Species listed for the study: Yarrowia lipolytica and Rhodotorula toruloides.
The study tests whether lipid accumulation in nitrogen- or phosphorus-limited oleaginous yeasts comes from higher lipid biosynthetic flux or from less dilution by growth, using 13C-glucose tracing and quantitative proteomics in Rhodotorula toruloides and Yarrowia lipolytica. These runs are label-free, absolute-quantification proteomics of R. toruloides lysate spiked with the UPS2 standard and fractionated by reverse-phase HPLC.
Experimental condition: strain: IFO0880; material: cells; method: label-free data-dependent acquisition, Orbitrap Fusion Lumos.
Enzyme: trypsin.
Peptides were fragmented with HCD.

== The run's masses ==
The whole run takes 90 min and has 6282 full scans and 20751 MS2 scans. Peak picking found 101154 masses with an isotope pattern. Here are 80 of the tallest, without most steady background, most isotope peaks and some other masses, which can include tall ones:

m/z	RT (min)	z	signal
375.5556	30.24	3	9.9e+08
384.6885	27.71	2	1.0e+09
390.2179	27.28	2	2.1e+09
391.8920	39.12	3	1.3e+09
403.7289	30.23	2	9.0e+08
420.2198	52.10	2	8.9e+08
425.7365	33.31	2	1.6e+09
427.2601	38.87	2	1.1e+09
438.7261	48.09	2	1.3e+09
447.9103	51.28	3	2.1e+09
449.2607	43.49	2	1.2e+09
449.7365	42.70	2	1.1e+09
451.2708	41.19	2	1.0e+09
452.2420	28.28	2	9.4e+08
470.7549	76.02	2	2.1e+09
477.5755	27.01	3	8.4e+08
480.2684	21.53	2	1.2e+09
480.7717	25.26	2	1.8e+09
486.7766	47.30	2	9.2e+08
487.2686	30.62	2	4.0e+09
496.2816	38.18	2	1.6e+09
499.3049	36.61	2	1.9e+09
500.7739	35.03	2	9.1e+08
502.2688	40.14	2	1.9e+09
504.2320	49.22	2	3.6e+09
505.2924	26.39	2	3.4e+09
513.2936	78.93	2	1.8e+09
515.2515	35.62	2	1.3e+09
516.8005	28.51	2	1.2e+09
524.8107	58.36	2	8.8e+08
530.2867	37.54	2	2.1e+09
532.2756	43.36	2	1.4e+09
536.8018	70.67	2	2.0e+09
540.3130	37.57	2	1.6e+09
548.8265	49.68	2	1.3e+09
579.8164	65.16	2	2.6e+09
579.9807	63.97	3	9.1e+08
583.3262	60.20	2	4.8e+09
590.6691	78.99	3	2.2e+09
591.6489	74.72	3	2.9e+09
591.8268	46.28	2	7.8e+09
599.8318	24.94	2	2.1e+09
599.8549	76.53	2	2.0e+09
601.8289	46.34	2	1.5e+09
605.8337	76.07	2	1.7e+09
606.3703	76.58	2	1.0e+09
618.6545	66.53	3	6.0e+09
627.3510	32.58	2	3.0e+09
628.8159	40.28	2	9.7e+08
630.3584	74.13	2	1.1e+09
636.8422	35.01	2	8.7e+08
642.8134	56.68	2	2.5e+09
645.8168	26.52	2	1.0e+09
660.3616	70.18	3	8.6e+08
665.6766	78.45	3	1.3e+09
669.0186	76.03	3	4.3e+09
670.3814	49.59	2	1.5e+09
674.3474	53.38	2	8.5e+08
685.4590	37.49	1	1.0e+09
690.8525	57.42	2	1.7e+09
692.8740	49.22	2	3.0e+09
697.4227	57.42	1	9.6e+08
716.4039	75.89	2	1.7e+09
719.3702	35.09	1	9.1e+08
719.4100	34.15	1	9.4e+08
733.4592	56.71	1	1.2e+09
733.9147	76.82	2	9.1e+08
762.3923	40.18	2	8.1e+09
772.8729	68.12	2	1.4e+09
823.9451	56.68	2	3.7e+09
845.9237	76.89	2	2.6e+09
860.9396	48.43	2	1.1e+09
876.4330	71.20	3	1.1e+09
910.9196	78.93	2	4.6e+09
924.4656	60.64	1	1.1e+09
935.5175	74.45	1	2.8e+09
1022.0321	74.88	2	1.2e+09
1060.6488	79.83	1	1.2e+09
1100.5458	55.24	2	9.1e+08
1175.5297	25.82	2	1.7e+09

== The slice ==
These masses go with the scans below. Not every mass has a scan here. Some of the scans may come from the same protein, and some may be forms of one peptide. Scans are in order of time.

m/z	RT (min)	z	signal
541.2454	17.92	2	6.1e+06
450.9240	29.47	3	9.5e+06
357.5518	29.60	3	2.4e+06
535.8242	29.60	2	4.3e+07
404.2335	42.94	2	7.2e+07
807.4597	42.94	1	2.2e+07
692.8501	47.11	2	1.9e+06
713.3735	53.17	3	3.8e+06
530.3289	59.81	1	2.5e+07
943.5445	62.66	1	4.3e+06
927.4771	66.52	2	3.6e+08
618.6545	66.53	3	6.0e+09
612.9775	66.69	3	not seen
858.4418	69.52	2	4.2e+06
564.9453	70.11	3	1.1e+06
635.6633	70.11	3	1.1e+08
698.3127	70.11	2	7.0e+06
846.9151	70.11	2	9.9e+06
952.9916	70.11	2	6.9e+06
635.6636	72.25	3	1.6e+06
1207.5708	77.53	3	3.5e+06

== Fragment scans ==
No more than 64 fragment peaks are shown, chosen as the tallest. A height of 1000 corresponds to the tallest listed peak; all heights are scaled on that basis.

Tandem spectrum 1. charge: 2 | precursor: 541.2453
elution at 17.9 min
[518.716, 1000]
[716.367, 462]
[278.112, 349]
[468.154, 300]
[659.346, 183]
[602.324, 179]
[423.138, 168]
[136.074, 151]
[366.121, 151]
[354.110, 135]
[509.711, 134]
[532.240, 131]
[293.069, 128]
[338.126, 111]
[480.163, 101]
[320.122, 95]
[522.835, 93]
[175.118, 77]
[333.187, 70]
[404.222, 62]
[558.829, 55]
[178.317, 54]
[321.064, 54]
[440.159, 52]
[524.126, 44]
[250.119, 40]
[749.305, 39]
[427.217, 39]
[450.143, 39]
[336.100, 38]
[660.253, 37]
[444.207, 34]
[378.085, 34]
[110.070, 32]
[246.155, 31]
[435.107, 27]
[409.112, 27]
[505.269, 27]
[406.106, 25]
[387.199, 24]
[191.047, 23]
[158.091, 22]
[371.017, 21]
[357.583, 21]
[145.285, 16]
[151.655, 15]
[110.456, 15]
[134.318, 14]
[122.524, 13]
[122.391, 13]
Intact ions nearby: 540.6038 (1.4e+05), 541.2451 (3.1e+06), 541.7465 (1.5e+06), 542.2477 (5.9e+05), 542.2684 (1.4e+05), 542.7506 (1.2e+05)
Assigned peaks:
- 175.118: y_1
- 246.155: y_2
- 333.187: y_3
- 404.222: y_4
- 505.269: y_5
- 602.324: y_6
- 659.346: y_7
- 716.367: y_8
- 427.217: y_9 2+
- 366.121: b_2
- 423.138: b_3
- 480.163: b_4
- 749.305: b_7
- 158.091: y_1-NH3
- 387.199: y_4-NH3
- 660.253: b_6-H2O
- 338.126: a_2
- 532.240: precursor-H2O 2+
- 110.070: H immonium
Proposed sequence: C(+125.05)HGGPTASAR
Match probability: 0.99
From: Peptidase S9, prolyl oligopeptidase (FGENESH: predicted gene_3.39, A0A0K3CAQ3)

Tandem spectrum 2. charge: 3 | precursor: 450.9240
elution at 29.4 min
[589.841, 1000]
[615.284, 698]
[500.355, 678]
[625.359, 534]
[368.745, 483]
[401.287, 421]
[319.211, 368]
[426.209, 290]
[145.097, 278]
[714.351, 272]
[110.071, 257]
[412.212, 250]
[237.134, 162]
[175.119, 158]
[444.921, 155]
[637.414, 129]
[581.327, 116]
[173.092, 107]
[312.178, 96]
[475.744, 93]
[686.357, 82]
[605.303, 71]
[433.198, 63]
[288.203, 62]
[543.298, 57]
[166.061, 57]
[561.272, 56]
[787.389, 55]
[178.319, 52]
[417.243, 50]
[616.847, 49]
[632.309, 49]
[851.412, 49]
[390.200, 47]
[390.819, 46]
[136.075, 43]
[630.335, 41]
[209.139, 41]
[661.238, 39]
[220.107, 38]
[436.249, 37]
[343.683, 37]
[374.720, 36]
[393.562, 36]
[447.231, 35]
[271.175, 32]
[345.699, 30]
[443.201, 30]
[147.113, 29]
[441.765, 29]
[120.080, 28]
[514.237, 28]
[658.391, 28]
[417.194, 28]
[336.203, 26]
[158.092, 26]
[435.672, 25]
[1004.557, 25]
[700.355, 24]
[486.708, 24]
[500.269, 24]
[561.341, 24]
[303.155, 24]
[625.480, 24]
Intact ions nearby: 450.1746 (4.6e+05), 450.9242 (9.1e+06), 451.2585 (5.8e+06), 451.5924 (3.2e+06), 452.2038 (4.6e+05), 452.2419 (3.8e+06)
Assigned peaks:
- 175.119: y_1
- 288.203: y_2
- 401.287: y_3
- 500.355: y_4
- 637.414: y_5
- 319.211: y_5 2+
- 368.745: y_6 2+
- 589.841: y_10 2+
- 393.562: y_10 3+
- 625.359: y_11 2+
- 417.243: y_11 3+
- 173.092: b_2
- 615.284: b_6
- 714.351: b_7
- 851.412: b_8
- 426.209: b_8 2+
- 475.744: b_9 2+
- 158.092: y_1-NH3
- 271.175: y_2-NH3
- 581.327: y_10-NH3 2+
- 616.847: y_11-NH3 2+
- 145.097: a_2
- 686.357: a_7
- 444.921: precursor-H2O 3+
- 209.139: internal-VH-CO
- 237.134: internal-VH
- 336.203: internal-VHV
- 443.201: internal-GNRD
- 110.071: H immonium
Proposed sequence: TAGNRDVHVILR
Match probability: 0.99
From: Phospho-2-dehydro-3-deoxyheptonate aldolase (RHTO0S_19e00166g, A0A061BNH9)

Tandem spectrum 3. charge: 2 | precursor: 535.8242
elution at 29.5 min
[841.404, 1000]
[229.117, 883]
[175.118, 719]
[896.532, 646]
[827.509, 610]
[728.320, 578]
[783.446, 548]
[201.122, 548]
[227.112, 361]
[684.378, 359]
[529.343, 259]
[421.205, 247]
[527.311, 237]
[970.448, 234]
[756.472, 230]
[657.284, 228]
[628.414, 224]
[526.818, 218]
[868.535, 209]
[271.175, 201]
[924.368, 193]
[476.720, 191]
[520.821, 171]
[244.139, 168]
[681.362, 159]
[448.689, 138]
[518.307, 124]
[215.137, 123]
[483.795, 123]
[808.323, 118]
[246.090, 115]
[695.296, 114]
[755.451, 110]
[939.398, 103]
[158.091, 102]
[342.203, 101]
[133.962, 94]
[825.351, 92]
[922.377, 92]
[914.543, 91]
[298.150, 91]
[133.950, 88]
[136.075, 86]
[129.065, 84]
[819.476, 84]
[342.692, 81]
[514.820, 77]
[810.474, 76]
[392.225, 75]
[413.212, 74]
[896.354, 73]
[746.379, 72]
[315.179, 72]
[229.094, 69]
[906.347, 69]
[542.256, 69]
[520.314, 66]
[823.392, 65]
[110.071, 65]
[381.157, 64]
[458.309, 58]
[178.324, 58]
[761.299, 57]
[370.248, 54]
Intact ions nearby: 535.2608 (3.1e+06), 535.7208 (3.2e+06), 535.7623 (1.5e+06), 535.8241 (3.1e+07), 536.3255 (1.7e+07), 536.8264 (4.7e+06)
Assigned peaks:
- 175.118: y_1
- 458.309: y_4
- 529.343: y_5
- 628.414: y_6
- 756.472: y_7
- 827.509: y_8
- 244.139: b_2
- 315.179: b_3
- 684.378: b_7
- 342.692: b_7 2+
- 783.446: b_8
- 392.225: b_8 2+
- 896.532: b_9
- 158.091: y_1-NH3
- 271.175: y_2-NH3
- 370.248: y_3-NH3
- 810.474: y_8-NH3
- 483.795: y_9-NH3 2+
- 227.112: b_2-NH3
- 298.150: b_3-NH3
- 755.451: a_8
- 868.535: a_9
- 526.818: precursor-H2O 2+
- 527.311: precursor-NH3 2+
Proposed sequence: SRAQVAAVLR
Match probability: 0.99
From: Phospho-2-dehydro-3-deoxyheptonate aldolase (RHTO0S_19e00166g, A0A061BNH9)

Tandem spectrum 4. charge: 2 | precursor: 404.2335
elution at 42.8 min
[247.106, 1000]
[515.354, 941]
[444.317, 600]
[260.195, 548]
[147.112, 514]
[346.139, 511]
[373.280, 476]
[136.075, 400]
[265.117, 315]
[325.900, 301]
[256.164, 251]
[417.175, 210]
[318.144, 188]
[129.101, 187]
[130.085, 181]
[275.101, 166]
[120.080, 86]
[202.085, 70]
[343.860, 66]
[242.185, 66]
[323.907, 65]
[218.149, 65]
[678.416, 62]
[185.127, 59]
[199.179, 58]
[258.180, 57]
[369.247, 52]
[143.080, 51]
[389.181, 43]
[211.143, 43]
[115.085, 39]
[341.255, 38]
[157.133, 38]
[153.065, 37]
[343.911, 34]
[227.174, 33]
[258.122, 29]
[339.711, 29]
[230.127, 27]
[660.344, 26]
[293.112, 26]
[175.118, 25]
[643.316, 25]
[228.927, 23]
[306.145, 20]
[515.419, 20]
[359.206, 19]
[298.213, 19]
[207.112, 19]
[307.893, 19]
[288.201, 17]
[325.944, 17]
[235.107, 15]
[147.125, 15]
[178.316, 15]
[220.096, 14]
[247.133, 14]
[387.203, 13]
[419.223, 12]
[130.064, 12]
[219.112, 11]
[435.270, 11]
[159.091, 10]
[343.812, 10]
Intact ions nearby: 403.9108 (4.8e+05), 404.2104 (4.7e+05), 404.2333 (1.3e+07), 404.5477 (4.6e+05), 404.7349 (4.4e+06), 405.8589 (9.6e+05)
Assigned peaks:
- 147.112: y_1
- 260.195: y_2
- 373.280: y_3
- 444.317: y_4
- 515.354: y_5
- 258.180: y_5 2+
- 678.416: y_6
- 339.711: y_6 2+
- 293.112: b_2
- 129.101: y_1-H2O
- 130.085: y_1-NH3
- 242.185: y_2-H2O
- 275.101: b_2-H2O
- 346.139: b_3-H2O
- 417.175: b_4-H2O
- 265.117: a_2
- 115.085: internal-AA-CO
- 143.080: internal-AA
- 157.133: internal-AL-CO
- 185.127: internal-AL
- 199.179: internal-LL-CO
- 207.112: internal-YA-CO
- 227.174: internal-LL
- 235.107: internal-YA
- 256.164: internal-AAL
- 298.213: internal-ALL
- 306.145: internal-YAA
- 369.247: internal-AALL
- 136.075: Y immonium
Proposed sequence: EYAALLK
Match probability: 0.95
From: Phospho-2-dehydro-3-deoxyheptonate aldolase (RHTO0S_19e00166g, A0A061BNH9)

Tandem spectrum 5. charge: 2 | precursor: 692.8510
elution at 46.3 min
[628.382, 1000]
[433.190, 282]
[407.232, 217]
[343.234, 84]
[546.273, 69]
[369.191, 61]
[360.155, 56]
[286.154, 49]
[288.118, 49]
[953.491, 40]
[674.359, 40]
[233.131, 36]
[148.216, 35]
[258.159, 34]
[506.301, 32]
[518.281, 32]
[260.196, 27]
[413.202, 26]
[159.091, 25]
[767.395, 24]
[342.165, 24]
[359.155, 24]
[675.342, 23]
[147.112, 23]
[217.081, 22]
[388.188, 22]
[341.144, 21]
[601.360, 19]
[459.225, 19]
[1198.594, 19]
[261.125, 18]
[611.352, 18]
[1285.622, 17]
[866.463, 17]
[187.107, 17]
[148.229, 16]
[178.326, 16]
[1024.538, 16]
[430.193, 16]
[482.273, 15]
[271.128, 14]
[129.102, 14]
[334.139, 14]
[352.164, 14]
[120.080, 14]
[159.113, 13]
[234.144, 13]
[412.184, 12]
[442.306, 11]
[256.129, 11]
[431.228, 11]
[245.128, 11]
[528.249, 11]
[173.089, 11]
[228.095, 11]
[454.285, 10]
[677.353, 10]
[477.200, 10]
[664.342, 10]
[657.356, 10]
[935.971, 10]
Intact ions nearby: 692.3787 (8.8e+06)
Assigned peaks:
- 147.112: y_1
- 234.144: y_2
- 767.395: y_7
- 866.463: y_8
- 953.491: y_9
- 1024.538: y_10
- 1198.594: y_12
- 1285.622: y_13
- 187.107: b_2
- 129.102: y_1-H2O
- 256.129: b_3-H2O
- 159.113: a_2
- 120.080: F immonium
Proposed sequence: VSSSASVDSAFISK
Match probability: 0.90
From: Peptidase S9, prolyl oligopeptidase (FGENESH: predicted gene_3.39, A0A0K3CAQ3)

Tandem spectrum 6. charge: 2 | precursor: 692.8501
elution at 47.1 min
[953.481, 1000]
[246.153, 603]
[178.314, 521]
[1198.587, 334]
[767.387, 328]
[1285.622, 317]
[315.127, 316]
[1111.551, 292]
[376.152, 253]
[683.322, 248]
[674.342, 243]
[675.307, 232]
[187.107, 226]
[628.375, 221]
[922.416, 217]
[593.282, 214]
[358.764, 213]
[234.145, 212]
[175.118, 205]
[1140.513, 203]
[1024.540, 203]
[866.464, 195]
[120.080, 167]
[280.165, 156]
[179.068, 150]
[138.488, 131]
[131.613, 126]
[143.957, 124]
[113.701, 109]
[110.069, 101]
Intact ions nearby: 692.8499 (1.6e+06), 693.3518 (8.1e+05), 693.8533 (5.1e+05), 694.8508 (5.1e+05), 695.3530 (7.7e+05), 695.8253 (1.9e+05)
The same precursor as scan 5. The peaks in common include that scan's b_2, y_2, y_7, y_8, y_9, y_10, y_12 and y_13.
Assigned peaks:
- 234.145: y_2
- 767.387: y_7
- 866.464: y_8
- 953.481: y_9
- 1024.540: y_10
- 1111.551: y_11
- 1198.587: y_12
- 1285.622: y_13
- 187.107: b_2
- 120.080: F immonium
Proposed sequence: VSSSASVDSAFISK
Match probability: 0.99
From: Peptidase S9, prolyl oligopeptidase (FGENESH: predicted gene_3.39, A0A0K3CAQ3)

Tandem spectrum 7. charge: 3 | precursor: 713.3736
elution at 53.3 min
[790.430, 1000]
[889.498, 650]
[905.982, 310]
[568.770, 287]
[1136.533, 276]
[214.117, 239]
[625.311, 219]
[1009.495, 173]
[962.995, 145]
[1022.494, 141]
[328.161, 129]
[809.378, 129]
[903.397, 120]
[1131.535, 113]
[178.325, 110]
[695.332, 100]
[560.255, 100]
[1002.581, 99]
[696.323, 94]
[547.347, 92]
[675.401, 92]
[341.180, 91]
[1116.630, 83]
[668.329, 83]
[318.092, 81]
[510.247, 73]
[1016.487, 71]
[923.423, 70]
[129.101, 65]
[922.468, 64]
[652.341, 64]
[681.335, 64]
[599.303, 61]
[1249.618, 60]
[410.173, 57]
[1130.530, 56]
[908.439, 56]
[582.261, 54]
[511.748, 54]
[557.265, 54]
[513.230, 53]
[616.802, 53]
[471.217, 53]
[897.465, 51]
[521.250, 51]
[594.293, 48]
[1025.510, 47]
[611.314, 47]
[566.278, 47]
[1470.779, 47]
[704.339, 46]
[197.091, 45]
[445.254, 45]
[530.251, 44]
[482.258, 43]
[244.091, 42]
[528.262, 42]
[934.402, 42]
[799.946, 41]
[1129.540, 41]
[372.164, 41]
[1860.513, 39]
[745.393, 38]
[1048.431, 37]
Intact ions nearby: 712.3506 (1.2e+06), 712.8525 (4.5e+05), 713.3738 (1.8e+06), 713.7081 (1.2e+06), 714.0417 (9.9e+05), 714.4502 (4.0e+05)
Assigned peaks:
- 547.347: y_5
- 675.401: y_6
- 790.430: y_7
- 889.498: y_8
- 445.254: y_8 2+
- 1002.581: y_9
- 1116.630: y_10
- 1470.779: y_14
- 799.946: y_15 2+
- 905.982: y_17 2+
- 962.995: y_18 2+
- 214.117: b_2
- 328.161: b_3
- 668.329: b_6
- 1022.494: b_10
- 511.748: b_10 2+
- 1136.533: b_11
- 568.770: b_11 2+
- 1249.618: b_12
- 625.311: b_12 2+
- 129.101: y_1-H2O
- 897.465: y_17-NH3 2+
- 197.091: b_2-NH3
- 560.255: b_11-NH3 2+
- 616.802: b_12-NH3 2+
- 244.091: internal-DQ
- 341.180: internal-PDK
Proposed sequence: VNNPDKPDAANLVDQSSILK
Match probability: 0.99
From: Peptidase S9, prolyl oligopeptidase (FGENESH: predicted gene_3.39, A0A0K3CAQ3)

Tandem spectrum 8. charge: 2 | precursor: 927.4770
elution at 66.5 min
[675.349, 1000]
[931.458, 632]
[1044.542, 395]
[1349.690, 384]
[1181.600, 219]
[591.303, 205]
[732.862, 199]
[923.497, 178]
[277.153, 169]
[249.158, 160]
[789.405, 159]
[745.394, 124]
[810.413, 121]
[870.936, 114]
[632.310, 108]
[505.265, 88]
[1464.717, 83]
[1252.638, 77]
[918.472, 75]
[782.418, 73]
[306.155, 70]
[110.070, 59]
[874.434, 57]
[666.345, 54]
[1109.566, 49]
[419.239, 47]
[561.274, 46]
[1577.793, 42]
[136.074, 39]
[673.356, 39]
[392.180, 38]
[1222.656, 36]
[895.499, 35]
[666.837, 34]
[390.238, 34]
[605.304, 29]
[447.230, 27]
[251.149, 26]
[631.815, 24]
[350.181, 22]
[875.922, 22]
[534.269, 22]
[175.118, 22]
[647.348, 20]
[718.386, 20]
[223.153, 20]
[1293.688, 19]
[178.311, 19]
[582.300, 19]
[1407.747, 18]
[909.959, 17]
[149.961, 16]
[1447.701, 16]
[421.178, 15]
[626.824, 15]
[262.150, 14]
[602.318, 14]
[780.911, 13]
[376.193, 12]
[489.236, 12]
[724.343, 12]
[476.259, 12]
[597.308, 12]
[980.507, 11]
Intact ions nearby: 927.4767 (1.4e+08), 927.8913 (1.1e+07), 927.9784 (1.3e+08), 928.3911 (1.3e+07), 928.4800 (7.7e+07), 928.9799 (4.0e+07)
Assigned peaks:
- 175.118: y_1
- 262.150: y_2
- 376.193: y_3
- 447.230: y_4
- 561.274: y_5
- 632.310: y_6
- 745.394: y_7
- 874.434: y_8
- 931.458: y_9
- 1044.542: y_10
- 1181.600: y_11
- 591.303: y_11 2+
- 1252.638: y_12
- 626.824: y_12 2+
- 1349.690: y_13
- 675.349: y_13 2+
- 1464.717: y_14
- 732.862: y_14 2+
- 1577.793: y_15
- 789.405: y_15 2+
- 870.936: y_16 2+
- 277.153: b_2
- 390.238: b_3
- 505.265: b_4
- 602.318: b_5
- 673.356: b_6
- 810.413: b_7
- 923.497: b_8
- 1109.566: b_10
- 1222.656: b_11
- 1293.688: b_12
- 647.348: b_12 2+
- 582.300: y_11-H2O 2+
- 666.345: y_13-H2O 2+
- 666.837: y_13-NH3 2+
- 1447.701: y_14-NH3
- 724.343: y_14-NH3 2+
- 249.158: a_2
- 782.418: a_7
- 895.499: a_8
- 918.472: precursor-H2O 2+
- 223.153: internal-HL-CO
- 251.149: internal-HL
- 306.155: internal-PAH
- 392.180: internal-YLD
- 419.239: internal-PAHL
- 476.259: internal-PAHLG
- 489.236: internal-YLDP
- 605.304: internal-PAHLGE
- 110.070: H immonium
- 136.074: Y immonium
Proposed sequence: IYLDPAHLGEIANANSR
Match probability: 0.99
From: 60S ribosomal protein l19 (Rt10032_c01g0106, A0A511K6X1)

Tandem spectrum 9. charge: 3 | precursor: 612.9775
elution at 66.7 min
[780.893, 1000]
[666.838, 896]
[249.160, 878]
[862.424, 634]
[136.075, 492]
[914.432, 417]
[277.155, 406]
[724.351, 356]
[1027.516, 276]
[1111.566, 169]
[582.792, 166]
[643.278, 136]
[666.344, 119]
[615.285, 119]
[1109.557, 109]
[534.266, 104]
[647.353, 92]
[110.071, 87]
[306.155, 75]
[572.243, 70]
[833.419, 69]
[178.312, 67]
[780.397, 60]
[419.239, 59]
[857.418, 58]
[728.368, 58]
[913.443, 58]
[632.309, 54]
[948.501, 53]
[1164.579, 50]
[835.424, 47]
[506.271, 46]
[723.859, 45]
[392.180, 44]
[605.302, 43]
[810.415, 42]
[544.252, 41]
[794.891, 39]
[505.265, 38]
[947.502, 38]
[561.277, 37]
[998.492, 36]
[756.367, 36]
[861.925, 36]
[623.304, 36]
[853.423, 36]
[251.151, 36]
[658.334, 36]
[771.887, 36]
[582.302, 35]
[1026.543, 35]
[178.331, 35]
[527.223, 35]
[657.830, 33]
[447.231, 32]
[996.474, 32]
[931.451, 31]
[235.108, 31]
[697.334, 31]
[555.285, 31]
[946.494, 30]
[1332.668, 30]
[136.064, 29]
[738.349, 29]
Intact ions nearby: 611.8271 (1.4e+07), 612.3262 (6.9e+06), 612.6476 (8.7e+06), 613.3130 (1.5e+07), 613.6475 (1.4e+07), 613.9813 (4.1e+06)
Assigned peaks: no assignments
Proposed sequence: none found

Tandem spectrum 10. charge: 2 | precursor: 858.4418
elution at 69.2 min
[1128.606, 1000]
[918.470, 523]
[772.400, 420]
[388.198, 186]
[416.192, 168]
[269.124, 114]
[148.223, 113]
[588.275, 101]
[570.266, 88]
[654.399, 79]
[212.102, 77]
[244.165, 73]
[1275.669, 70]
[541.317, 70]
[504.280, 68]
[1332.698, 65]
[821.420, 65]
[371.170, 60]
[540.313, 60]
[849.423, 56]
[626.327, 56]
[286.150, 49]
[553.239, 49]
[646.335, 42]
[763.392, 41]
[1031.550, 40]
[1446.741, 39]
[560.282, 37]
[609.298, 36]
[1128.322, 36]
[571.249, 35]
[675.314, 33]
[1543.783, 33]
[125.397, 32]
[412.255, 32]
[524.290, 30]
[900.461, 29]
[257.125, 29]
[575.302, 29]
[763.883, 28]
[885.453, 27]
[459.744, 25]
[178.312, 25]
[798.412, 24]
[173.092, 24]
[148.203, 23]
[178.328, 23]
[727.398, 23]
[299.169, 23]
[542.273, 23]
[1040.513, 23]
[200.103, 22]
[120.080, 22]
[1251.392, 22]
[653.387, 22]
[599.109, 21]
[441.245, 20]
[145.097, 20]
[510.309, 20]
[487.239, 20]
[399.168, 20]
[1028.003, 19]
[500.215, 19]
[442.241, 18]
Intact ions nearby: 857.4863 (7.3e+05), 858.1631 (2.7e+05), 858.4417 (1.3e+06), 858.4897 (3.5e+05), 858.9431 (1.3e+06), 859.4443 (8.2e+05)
Assigned peaks:
- 244.165: y_2
- 504.280: y_4
- 821.420: y_7
- 918.470: y_8
- 459.744: y_8 2+
- 1031.550: y_9
- 1128.606: y_10
- 1275.669: y_11
- 1332.698: y_12
- 1446.741: y_13
- 1543.783: y_14
- 772.400: y_14 2+
- 173.092: b_2
- 588.275: b_6
- 798.412: b_8
- 763.883: y_14-NH3 2+
- 570.266: b_6-H2O
- 571.249: b_6-NH3
- 145.097: a_2
- 560.282: a_6
- 212.102: internal-PN
- 269.124: internal-PNG
- 416.192: internal-PNGF
- 626.327: internal-PNGFPL
- 675.314: internal-PPGYPY
- 120.080: F immonium
Proposed sequence: TAPNGFPLPPGYPYPK
Match probability: 0.99
From: BY PROTMAP: gi|472583375|gb|EMS21018.1| peroxisomal protein [Rhodosporidium toruloides NP11] gi|647401701|emb|CDR48056.1| RHTO0S16e00298g1_1 [Rhodosporidium toruloides] (FGENESH: predicted gene_9.118, A0A0K3CP04)

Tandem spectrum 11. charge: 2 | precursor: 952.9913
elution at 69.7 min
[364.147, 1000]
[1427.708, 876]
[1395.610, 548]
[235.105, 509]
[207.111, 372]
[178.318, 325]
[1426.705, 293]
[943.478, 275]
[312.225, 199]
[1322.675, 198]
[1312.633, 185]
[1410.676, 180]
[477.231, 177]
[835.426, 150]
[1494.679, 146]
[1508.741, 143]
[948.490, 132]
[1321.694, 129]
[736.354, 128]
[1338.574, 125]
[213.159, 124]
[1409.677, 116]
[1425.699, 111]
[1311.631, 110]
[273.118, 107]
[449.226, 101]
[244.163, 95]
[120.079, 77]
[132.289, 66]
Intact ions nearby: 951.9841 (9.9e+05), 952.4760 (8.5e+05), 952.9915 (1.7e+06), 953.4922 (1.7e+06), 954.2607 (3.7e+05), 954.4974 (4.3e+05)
Assigned peaks:
- 1338.574: y_11
- 1395.610: y_12
- 1494.679: y_13
- 213.159: b_2
- 312.225: b_3
Proposed sequence: LVVVVGPC(+125.05)SIHDVDEAK
Match probability: 0.90
From: Phospho-2-dehydro-3-deoxyheptonate aldolase (RHTO0S_19e00166g, A0A061BNH9)

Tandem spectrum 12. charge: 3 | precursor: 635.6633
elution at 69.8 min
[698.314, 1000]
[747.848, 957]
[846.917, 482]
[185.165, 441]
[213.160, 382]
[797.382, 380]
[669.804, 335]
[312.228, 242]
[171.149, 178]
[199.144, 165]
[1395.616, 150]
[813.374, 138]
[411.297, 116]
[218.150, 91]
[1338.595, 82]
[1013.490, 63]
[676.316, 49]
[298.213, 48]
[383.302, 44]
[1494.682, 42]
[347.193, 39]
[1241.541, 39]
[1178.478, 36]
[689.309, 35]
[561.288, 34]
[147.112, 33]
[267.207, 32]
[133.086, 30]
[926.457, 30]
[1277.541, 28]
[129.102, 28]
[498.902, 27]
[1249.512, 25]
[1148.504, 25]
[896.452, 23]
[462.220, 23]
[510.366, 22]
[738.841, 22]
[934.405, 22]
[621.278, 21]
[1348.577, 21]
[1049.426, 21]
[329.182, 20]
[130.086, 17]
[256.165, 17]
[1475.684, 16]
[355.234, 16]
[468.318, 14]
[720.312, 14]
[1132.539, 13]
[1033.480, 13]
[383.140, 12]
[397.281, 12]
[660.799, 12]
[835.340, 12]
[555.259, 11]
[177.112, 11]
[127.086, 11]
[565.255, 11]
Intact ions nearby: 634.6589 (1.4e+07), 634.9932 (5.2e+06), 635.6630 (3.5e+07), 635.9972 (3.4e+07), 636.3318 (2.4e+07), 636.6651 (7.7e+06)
Same neutral mass as scan 11, in a different charge state and at about the same time. Recurring here: scan 11's b_2, b_3, y_11, y_12 and y_13.
Assigned peaks:
- 147.112: y_1
- 218.150: y_2
- 347.193: y_3
- 462.220: y_4
- 561.288: y_5
- 676.316: y_6
- 813.374: y_7
- 926.457: y_8
- 1013.490: y_9
- 1241.541: y_10
- 621.278: y_10 2+
- 1338.595: y_11
- 669.804: y_11 2+
- 1395.616: y_12
- 698.314: y_12 2+
- 1494.682: y_13
- 747.848: y_13 2+
- 797.382: y_14 2+
- 846.917: y_15 2+
- 896.452: y_16 2+
- 213.160: b_2
- 312.228: b_3
- 411.297: b_4
- 510.366: b_5
- 129.102: y_1-H2O
- 130.086: y_1-NH3
- 329.182: y_3-H2O
- 660.799: y_11-H2O 2+
- 689.309: y_12-H2O 2+
- 738.841: y_13-H2O 2+
- 185.165: a_2
- 383.302: a_4
- 171.149: internal-VV-CO
- 199.144: internal-VV
- 256.165: internal-VVG
- 298.213: internal-VVV
- 355.234: internal-VVVG
- 383.140: internal-GPC(+125.05)
- 397.281: internal-VVVV
Proposed sequence: LVVVVGPC(+125.05)SIHDVDEAK
Match probability: 0.99
From: Phospho-2-dehydro-3-deoxyheptonate aldolase (RHTO0S_19e00166g, A0A061BNH9)

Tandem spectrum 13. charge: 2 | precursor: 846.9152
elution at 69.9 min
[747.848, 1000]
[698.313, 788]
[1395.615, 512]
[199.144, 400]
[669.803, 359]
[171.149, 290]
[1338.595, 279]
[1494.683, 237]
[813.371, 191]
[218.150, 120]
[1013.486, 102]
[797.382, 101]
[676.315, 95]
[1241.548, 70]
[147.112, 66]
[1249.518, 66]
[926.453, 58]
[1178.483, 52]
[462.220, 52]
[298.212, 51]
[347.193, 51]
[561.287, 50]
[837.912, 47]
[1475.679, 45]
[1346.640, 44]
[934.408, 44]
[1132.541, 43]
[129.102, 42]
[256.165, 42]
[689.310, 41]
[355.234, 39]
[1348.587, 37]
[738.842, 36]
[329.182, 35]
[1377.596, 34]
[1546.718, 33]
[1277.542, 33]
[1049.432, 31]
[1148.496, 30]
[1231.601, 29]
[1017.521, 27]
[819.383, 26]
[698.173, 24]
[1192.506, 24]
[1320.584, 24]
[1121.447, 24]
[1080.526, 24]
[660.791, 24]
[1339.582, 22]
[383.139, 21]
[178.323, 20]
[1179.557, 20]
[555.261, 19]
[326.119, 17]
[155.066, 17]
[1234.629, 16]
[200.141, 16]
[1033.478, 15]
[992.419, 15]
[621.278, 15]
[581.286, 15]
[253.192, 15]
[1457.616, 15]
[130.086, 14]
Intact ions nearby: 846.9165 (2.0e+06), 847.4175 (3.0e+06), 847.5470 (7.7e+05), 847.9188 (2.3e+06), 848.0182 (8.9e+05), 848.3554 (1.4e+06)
Compared with scan 11, the neutral mass is about 212.15 Da lighter. The two peak together, so the shorter may have broken off the longer in the ion source. Shared peaks include scan 11's y_11, y_12 and y_13.
Assigned peaks:
- 147.112: y_1
- 218.150: y_2
- 347.193: y_3
- 462.220: y_4
- 561.287: y_5
- 676.315: y_6
- 813.371: y_7
- 926.453: y_8
- 1013.486: y_9
- 1241.548: y_10
- 621.278: y_10 2+
- 1338.595: y_11
- 669.803: y_11 2+
- 1395.615: y_12
- 698.313: y_12 2+
- 1494.683: y_13
- 747.848: y_13 2+
- 797.382: y_14 2+
- 199.144: b_2
- 298.212: b_3
- 355.234: b_4
- 1017.521: b_9
- 1132.541: b_10
- 1231.601: b_11
- 1346.640: b_12
- 1475.679: b_13
- 1546.718: b_14
- 129.102: y_1-H2O
- 130.086: y_1-NH3
- 200.141: y_2-H2O
- 329.182: y_3-H2O
- 1320.584: y_11-H2O
- 660.791: y_11-H2O 2+
- 1377.596: y_12-H2O
- 689.310: y_12-H2O 2+
- 738.842: y_13-H2O 2+
- 171.149: a_2
- 837.912: precursor-H2O 2+
- 256.165: internal-VVG
- 326.119: internal-PC(+125.05)
- 383.139: internal-GPC(+125.05)
Proposed sequence: VVVGPC(+125.05)SIHDVDEAK
Match probability: 0.99
From: Phospho-2-dehydro-3-deoxyheptonate aldolase (RHTO0S_19e00166g, A0A061BNH9)

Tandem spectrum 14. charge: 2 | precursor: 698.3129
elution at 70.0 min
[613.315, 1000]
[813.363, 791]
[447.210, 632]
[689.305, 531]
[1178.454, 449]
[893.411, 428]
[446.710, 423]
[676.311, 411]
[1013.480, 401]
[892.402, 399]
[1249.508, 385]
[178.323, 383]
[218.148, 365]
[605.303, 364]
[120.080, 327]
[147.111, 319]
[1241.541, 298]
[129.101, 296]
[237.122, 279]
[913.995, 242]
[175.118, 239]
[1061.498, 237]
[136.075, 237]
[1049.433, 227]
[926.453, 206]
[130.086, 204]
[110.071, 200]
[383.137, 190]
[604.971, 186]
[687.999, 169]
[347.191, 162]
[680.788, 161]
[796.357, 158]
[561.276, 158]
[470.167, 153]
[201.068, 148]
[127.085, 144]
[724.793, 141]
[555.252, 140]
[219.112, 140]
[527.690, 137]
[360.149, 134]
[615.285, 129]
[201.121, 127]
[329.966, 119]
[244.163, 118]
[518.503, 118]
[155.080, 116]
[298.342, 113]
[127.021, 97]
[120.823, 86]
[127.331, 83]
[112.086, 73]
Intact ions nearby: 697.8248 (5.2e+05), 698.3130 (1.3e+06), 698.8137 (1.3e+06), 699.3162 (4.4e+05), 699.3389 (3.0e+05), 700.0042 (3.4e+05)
Against scan 13, this peptide measures about 297.20 Da lighter. The two peak together, so the shorter may have broken off the longer in the ion source. Recurring here: scan 13's y_2, y_3, y_5, y_6, y_7, y_8, y_9 and y_10. Shifted by that mass: that scan's b_12 to 1049.433 (b_9 here), b_14 to 1249.508 (b_11 here).
Assigned peaks:
- 147.111: y_1
- 218.148: y_2
- 347.191: y_3
- 561.276: y_5
- 676.311: y_6
- 813.363: y_7
- 926.453: y_8
- 1013.480: y_9
- 1241.541: y_10
- 155.080: b_2
- 383.137: b_3
- 470.167: b_4
- 1049.433: b_9
- 1249.508: b_11
- 129.101: y_1-H2O
- 130.086: y_1-NH3
- 201.121: y_2-NH3
- 127.085: a_2
- 689.305: precursor-H2O 2+
- 110.071: H immonium
Proposed sequence: GPC(+125.05)SIHDVDEAK
Match probability: 0.99
From: Phospho-2-dehydro-3-deoxyheptonate aldolase (RHTO0S_19e00166g, A0A061BNH9)

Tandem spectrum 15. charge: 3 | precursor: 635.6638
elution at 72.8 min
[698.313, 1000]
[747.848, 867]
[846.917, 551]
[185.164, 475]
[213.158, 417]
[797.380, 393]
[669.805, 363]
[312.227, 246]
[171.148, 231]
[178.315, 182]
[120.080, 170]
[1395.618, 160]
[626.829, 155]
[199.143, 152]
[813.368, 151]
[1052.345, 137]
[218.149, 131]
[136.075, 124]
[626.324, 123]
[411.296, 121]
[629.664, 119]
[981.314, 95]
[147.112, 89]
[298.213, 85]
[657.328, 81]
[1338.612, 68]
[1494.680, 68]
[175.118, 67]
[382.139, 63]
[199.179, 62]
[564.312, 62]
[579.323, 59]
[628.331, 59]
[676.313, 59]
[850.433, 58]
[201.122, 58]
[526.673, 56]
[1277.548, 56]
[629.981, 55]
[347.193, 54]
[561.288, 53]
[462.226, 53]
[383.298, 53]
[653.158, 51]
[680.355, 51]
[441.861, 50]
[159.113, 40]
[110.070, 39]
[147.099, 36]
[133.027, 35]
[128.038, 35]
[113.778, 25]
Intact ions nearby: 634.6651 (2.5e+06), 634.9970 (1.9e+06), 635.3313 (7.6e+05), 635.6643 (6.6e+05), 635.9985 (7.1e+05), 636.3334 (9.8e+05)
The same precursor as scan 12, but 3 min later. Shared peaks include that scan's y_11, y_11 2+, y_12, y_12 2+, y_13, y_13 2+, y_14 2+ and y_15 2+.
Assigned peaks:
- 147.112: y_1
- 218.149: y_2
- 347.193: y_3
- 462.226: y_4
- 561.288: y_5
- 676.313: y_6
- 813.368: y_7
- 1338.612: y_11
- 669.805: y_11 2+
- 1395.618: y_12
- 698.313: y_12 2+
- 1494.680: y_13
- 747.848: y_13 2+
- 797.380: y_14 2+
- 846.917: y_15 2+
- 213.158: b_2
- 312.227: b_3
- 411.296: b_4
- 201.122: y_2-NH3
- 185.164: a_2
- 383.298: a_4
- 629.664: precursor-H2O 3+
- 629.981: precursor-NH3 3+
- 171.148: internal-VV-CO
- 199.143: internal-VV
- 298.213: internal-VVV
- 110.070: H immonium
Proposed sequence: LVVVVGPC(+125.05)SIHDVDEAK
Match probability: 0.99
From: Phospho-2-dehydro-3-deoxyheptonate aldolase (RHTO0S_19e00166g, A0A061BNH9)

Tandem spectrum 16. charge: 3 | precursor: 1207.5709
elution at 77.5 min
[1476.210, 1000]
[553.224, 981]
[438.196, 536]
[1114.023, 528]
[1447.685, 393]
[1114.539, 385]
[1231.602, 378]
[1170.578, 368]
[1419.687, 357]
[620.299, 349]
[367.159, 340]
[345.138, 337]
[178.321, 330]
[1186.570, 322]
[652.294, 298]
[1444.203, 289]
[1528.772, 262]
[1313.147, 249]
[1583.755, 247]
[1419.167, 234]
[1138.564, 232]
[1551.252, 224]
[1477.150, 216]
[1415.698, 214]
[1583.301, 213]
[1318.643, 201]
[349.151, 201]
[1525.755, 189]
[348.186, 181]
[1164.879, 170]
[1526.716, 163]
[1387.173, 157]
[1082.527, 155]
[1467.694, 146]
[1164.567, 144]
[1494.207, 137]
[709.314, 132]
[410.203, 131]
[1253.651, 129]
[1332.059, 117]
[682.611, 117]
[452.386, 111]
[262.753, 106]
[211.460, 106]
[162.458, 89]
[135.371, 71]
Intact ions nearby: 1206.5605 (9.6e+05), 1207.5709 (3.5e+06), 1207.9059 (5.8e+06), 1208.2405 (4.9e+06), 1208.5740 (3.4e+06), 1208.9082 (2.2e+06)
Assigned peaks:
- 348.186: y_4
- 620.299: y_7
- 1231.602: y_12
- 1318.643: y_13
- 1528.772: y_15
- 1114.023: y_21 2+
- 1170.578: y_22 2+
- 1313.147: y_24 2+
- 1419.167: y_26 2+
- 1447.685: y_27 2+
- 1476.210: y_28 2+
- 1525.755: y_29 2+
- 1415.698: y_27-CH4SO 2+
- 1444.203: y_28-CH4SO 2+
- 1467.694: y_28-NH3 2+
- 367.159: b_4-H2O
- 438.196: b_5-H2O
- 553.224: b_6-H2O
- 652.294: b_7-H2O
- 709.314: b_8-H2O
- 1186.570: b_23-H2O 2+
- 345.138: internal-TGAD
Proposed sequence: EPTGADVGGPDWVLGQQTHM(+15.99)PLSPTQWVSNASGGK
Match probability: 0.90
From: Peptidase S9, prolyl oligopeptidase (FGENESH: predicted gene_3.39, A0A0K3CAQ3)

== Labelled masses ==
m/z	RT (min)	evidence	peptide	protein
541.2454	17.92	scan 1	C(+125.05)HGGPTASAR	Peptidase S9, prolyl oligopeptidase (A0A0K3CAQ3)
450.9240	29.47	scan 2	TAGNRDVHVILR	Phospho-2-dehydro-3-deoxyheptonate aldolase (A0A061BNH9)
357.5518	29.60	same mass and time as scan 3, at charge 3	SRAQVAAVLR	Phospho-2-dehydro-3-deoxyheptonate aldolase (A0A061BNH9)
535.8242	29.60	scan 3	SRAQVAAVLR	Phospho-2-dehydro-3-deoxyheptonate aldolase (A0A061BNH9)
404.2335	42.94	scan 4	EYAALLK	Phospho-2-dehydro-3-deoxyheptonate aldolase (A0A061BNH9)
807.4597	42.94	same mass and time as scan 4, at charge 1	EYAALLK	Phospho-2-dehydro-3-deoxyheptonate aldolase (A0A061BNH9)
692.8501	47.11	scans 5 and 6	VSSSASVDSAFISK	Peptidase S9, prolyl oligopeptidase (A0A0K3CAQ3)
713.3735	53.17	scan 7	VNNPDKPDAANLVDQSSILK	Peptidase S9, prolyl oligopeptidase (A0A0K3CAQ3)
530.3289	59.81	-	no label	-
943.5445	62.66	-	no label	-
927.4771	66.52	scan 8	IYLDPAHLGEIANANSR	60S ribosomal protein l19 (A0A511K6X1)
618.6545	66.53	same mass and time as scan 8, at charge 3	IYLDPAHLGEIANANSR	60S ribosomal protein l19 (A0A511K6X1)
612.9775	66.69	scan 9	no label	-
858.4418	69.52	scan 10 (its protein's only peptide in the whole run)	TAPNGFPLPPGYPYPK	BY PROTMAP: gi|472583375|gb|EMS21018.1| peroxisomal protein [Rhodosporidium toruloides NP11] gi|647401701|emb|CDR48056.1| RHTO0S16e00298g1_1 [Rhodosporidium toruloides] (A0A0K3CP04) (rests on one peptide)
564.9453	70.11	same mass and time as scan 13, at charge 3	VVVGPC(+125.05)SIHDVDEAK	Phospho-2-dehydro-3-deoxyheptonate aldolase (A0A061BNH9)
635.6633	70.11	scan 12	LVVVVGPC(+125.05)SIHDVDEAK	Phospho-2-dehydro-3-deoxyheptonate aldolase (A0A061BNH9)
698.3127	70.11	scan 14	GPC(+125.05)SIHDVDEAK	Phospho-2-dehydro-3-deoxyheptonate aldolase (A0A061BNH9)
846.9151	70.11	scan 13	VVVGPC(+125.05)SIHDVDEAK	Phospho-2-dehydro-3-deoxyheptonate aldolase (A0A061BNH9)
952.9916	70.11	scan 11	LVVVVGPC(+125.05)SIHDVDEAK	Phospho-2-dehydro-3-deoxyheptonate aldolase (A0A061BNH9)
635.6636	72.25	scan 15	LVVVVGPC(+125.05)SIHDVDEAK	Phospho-2-dehydro-3-deoxyheptonate aldolase (A0A061BNH9)
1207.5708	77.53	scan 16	EPTGADVGGPDWVLGQQTHM(+15.99)PLSPTQWVSNASGGK	Peptidase S9, prolyl oligopeptidase (A0A0K3CAQ3)

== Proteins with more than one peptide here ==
- Scans 1, 5, 6, 7 and 16: 4 peptides of Peptidase S9, prolyl oligopeptidase (FGENESH: predicted gene_3.39, A0A0K3CAQ3). These scans cover residues 220-239, 292-326, 390-403 and 443-452 of its 654 residues.
- Scans 2, 3, 4, 11, 12, 13, 14 and 15: 6 peptides of Phospho-2-dehydro-3-deoxyheptonate aldolase (RHTO0S_19e00166g, A0A061BNH9). These scans cover residues 52-61, 67-90 and 235-246 of its 371 residues.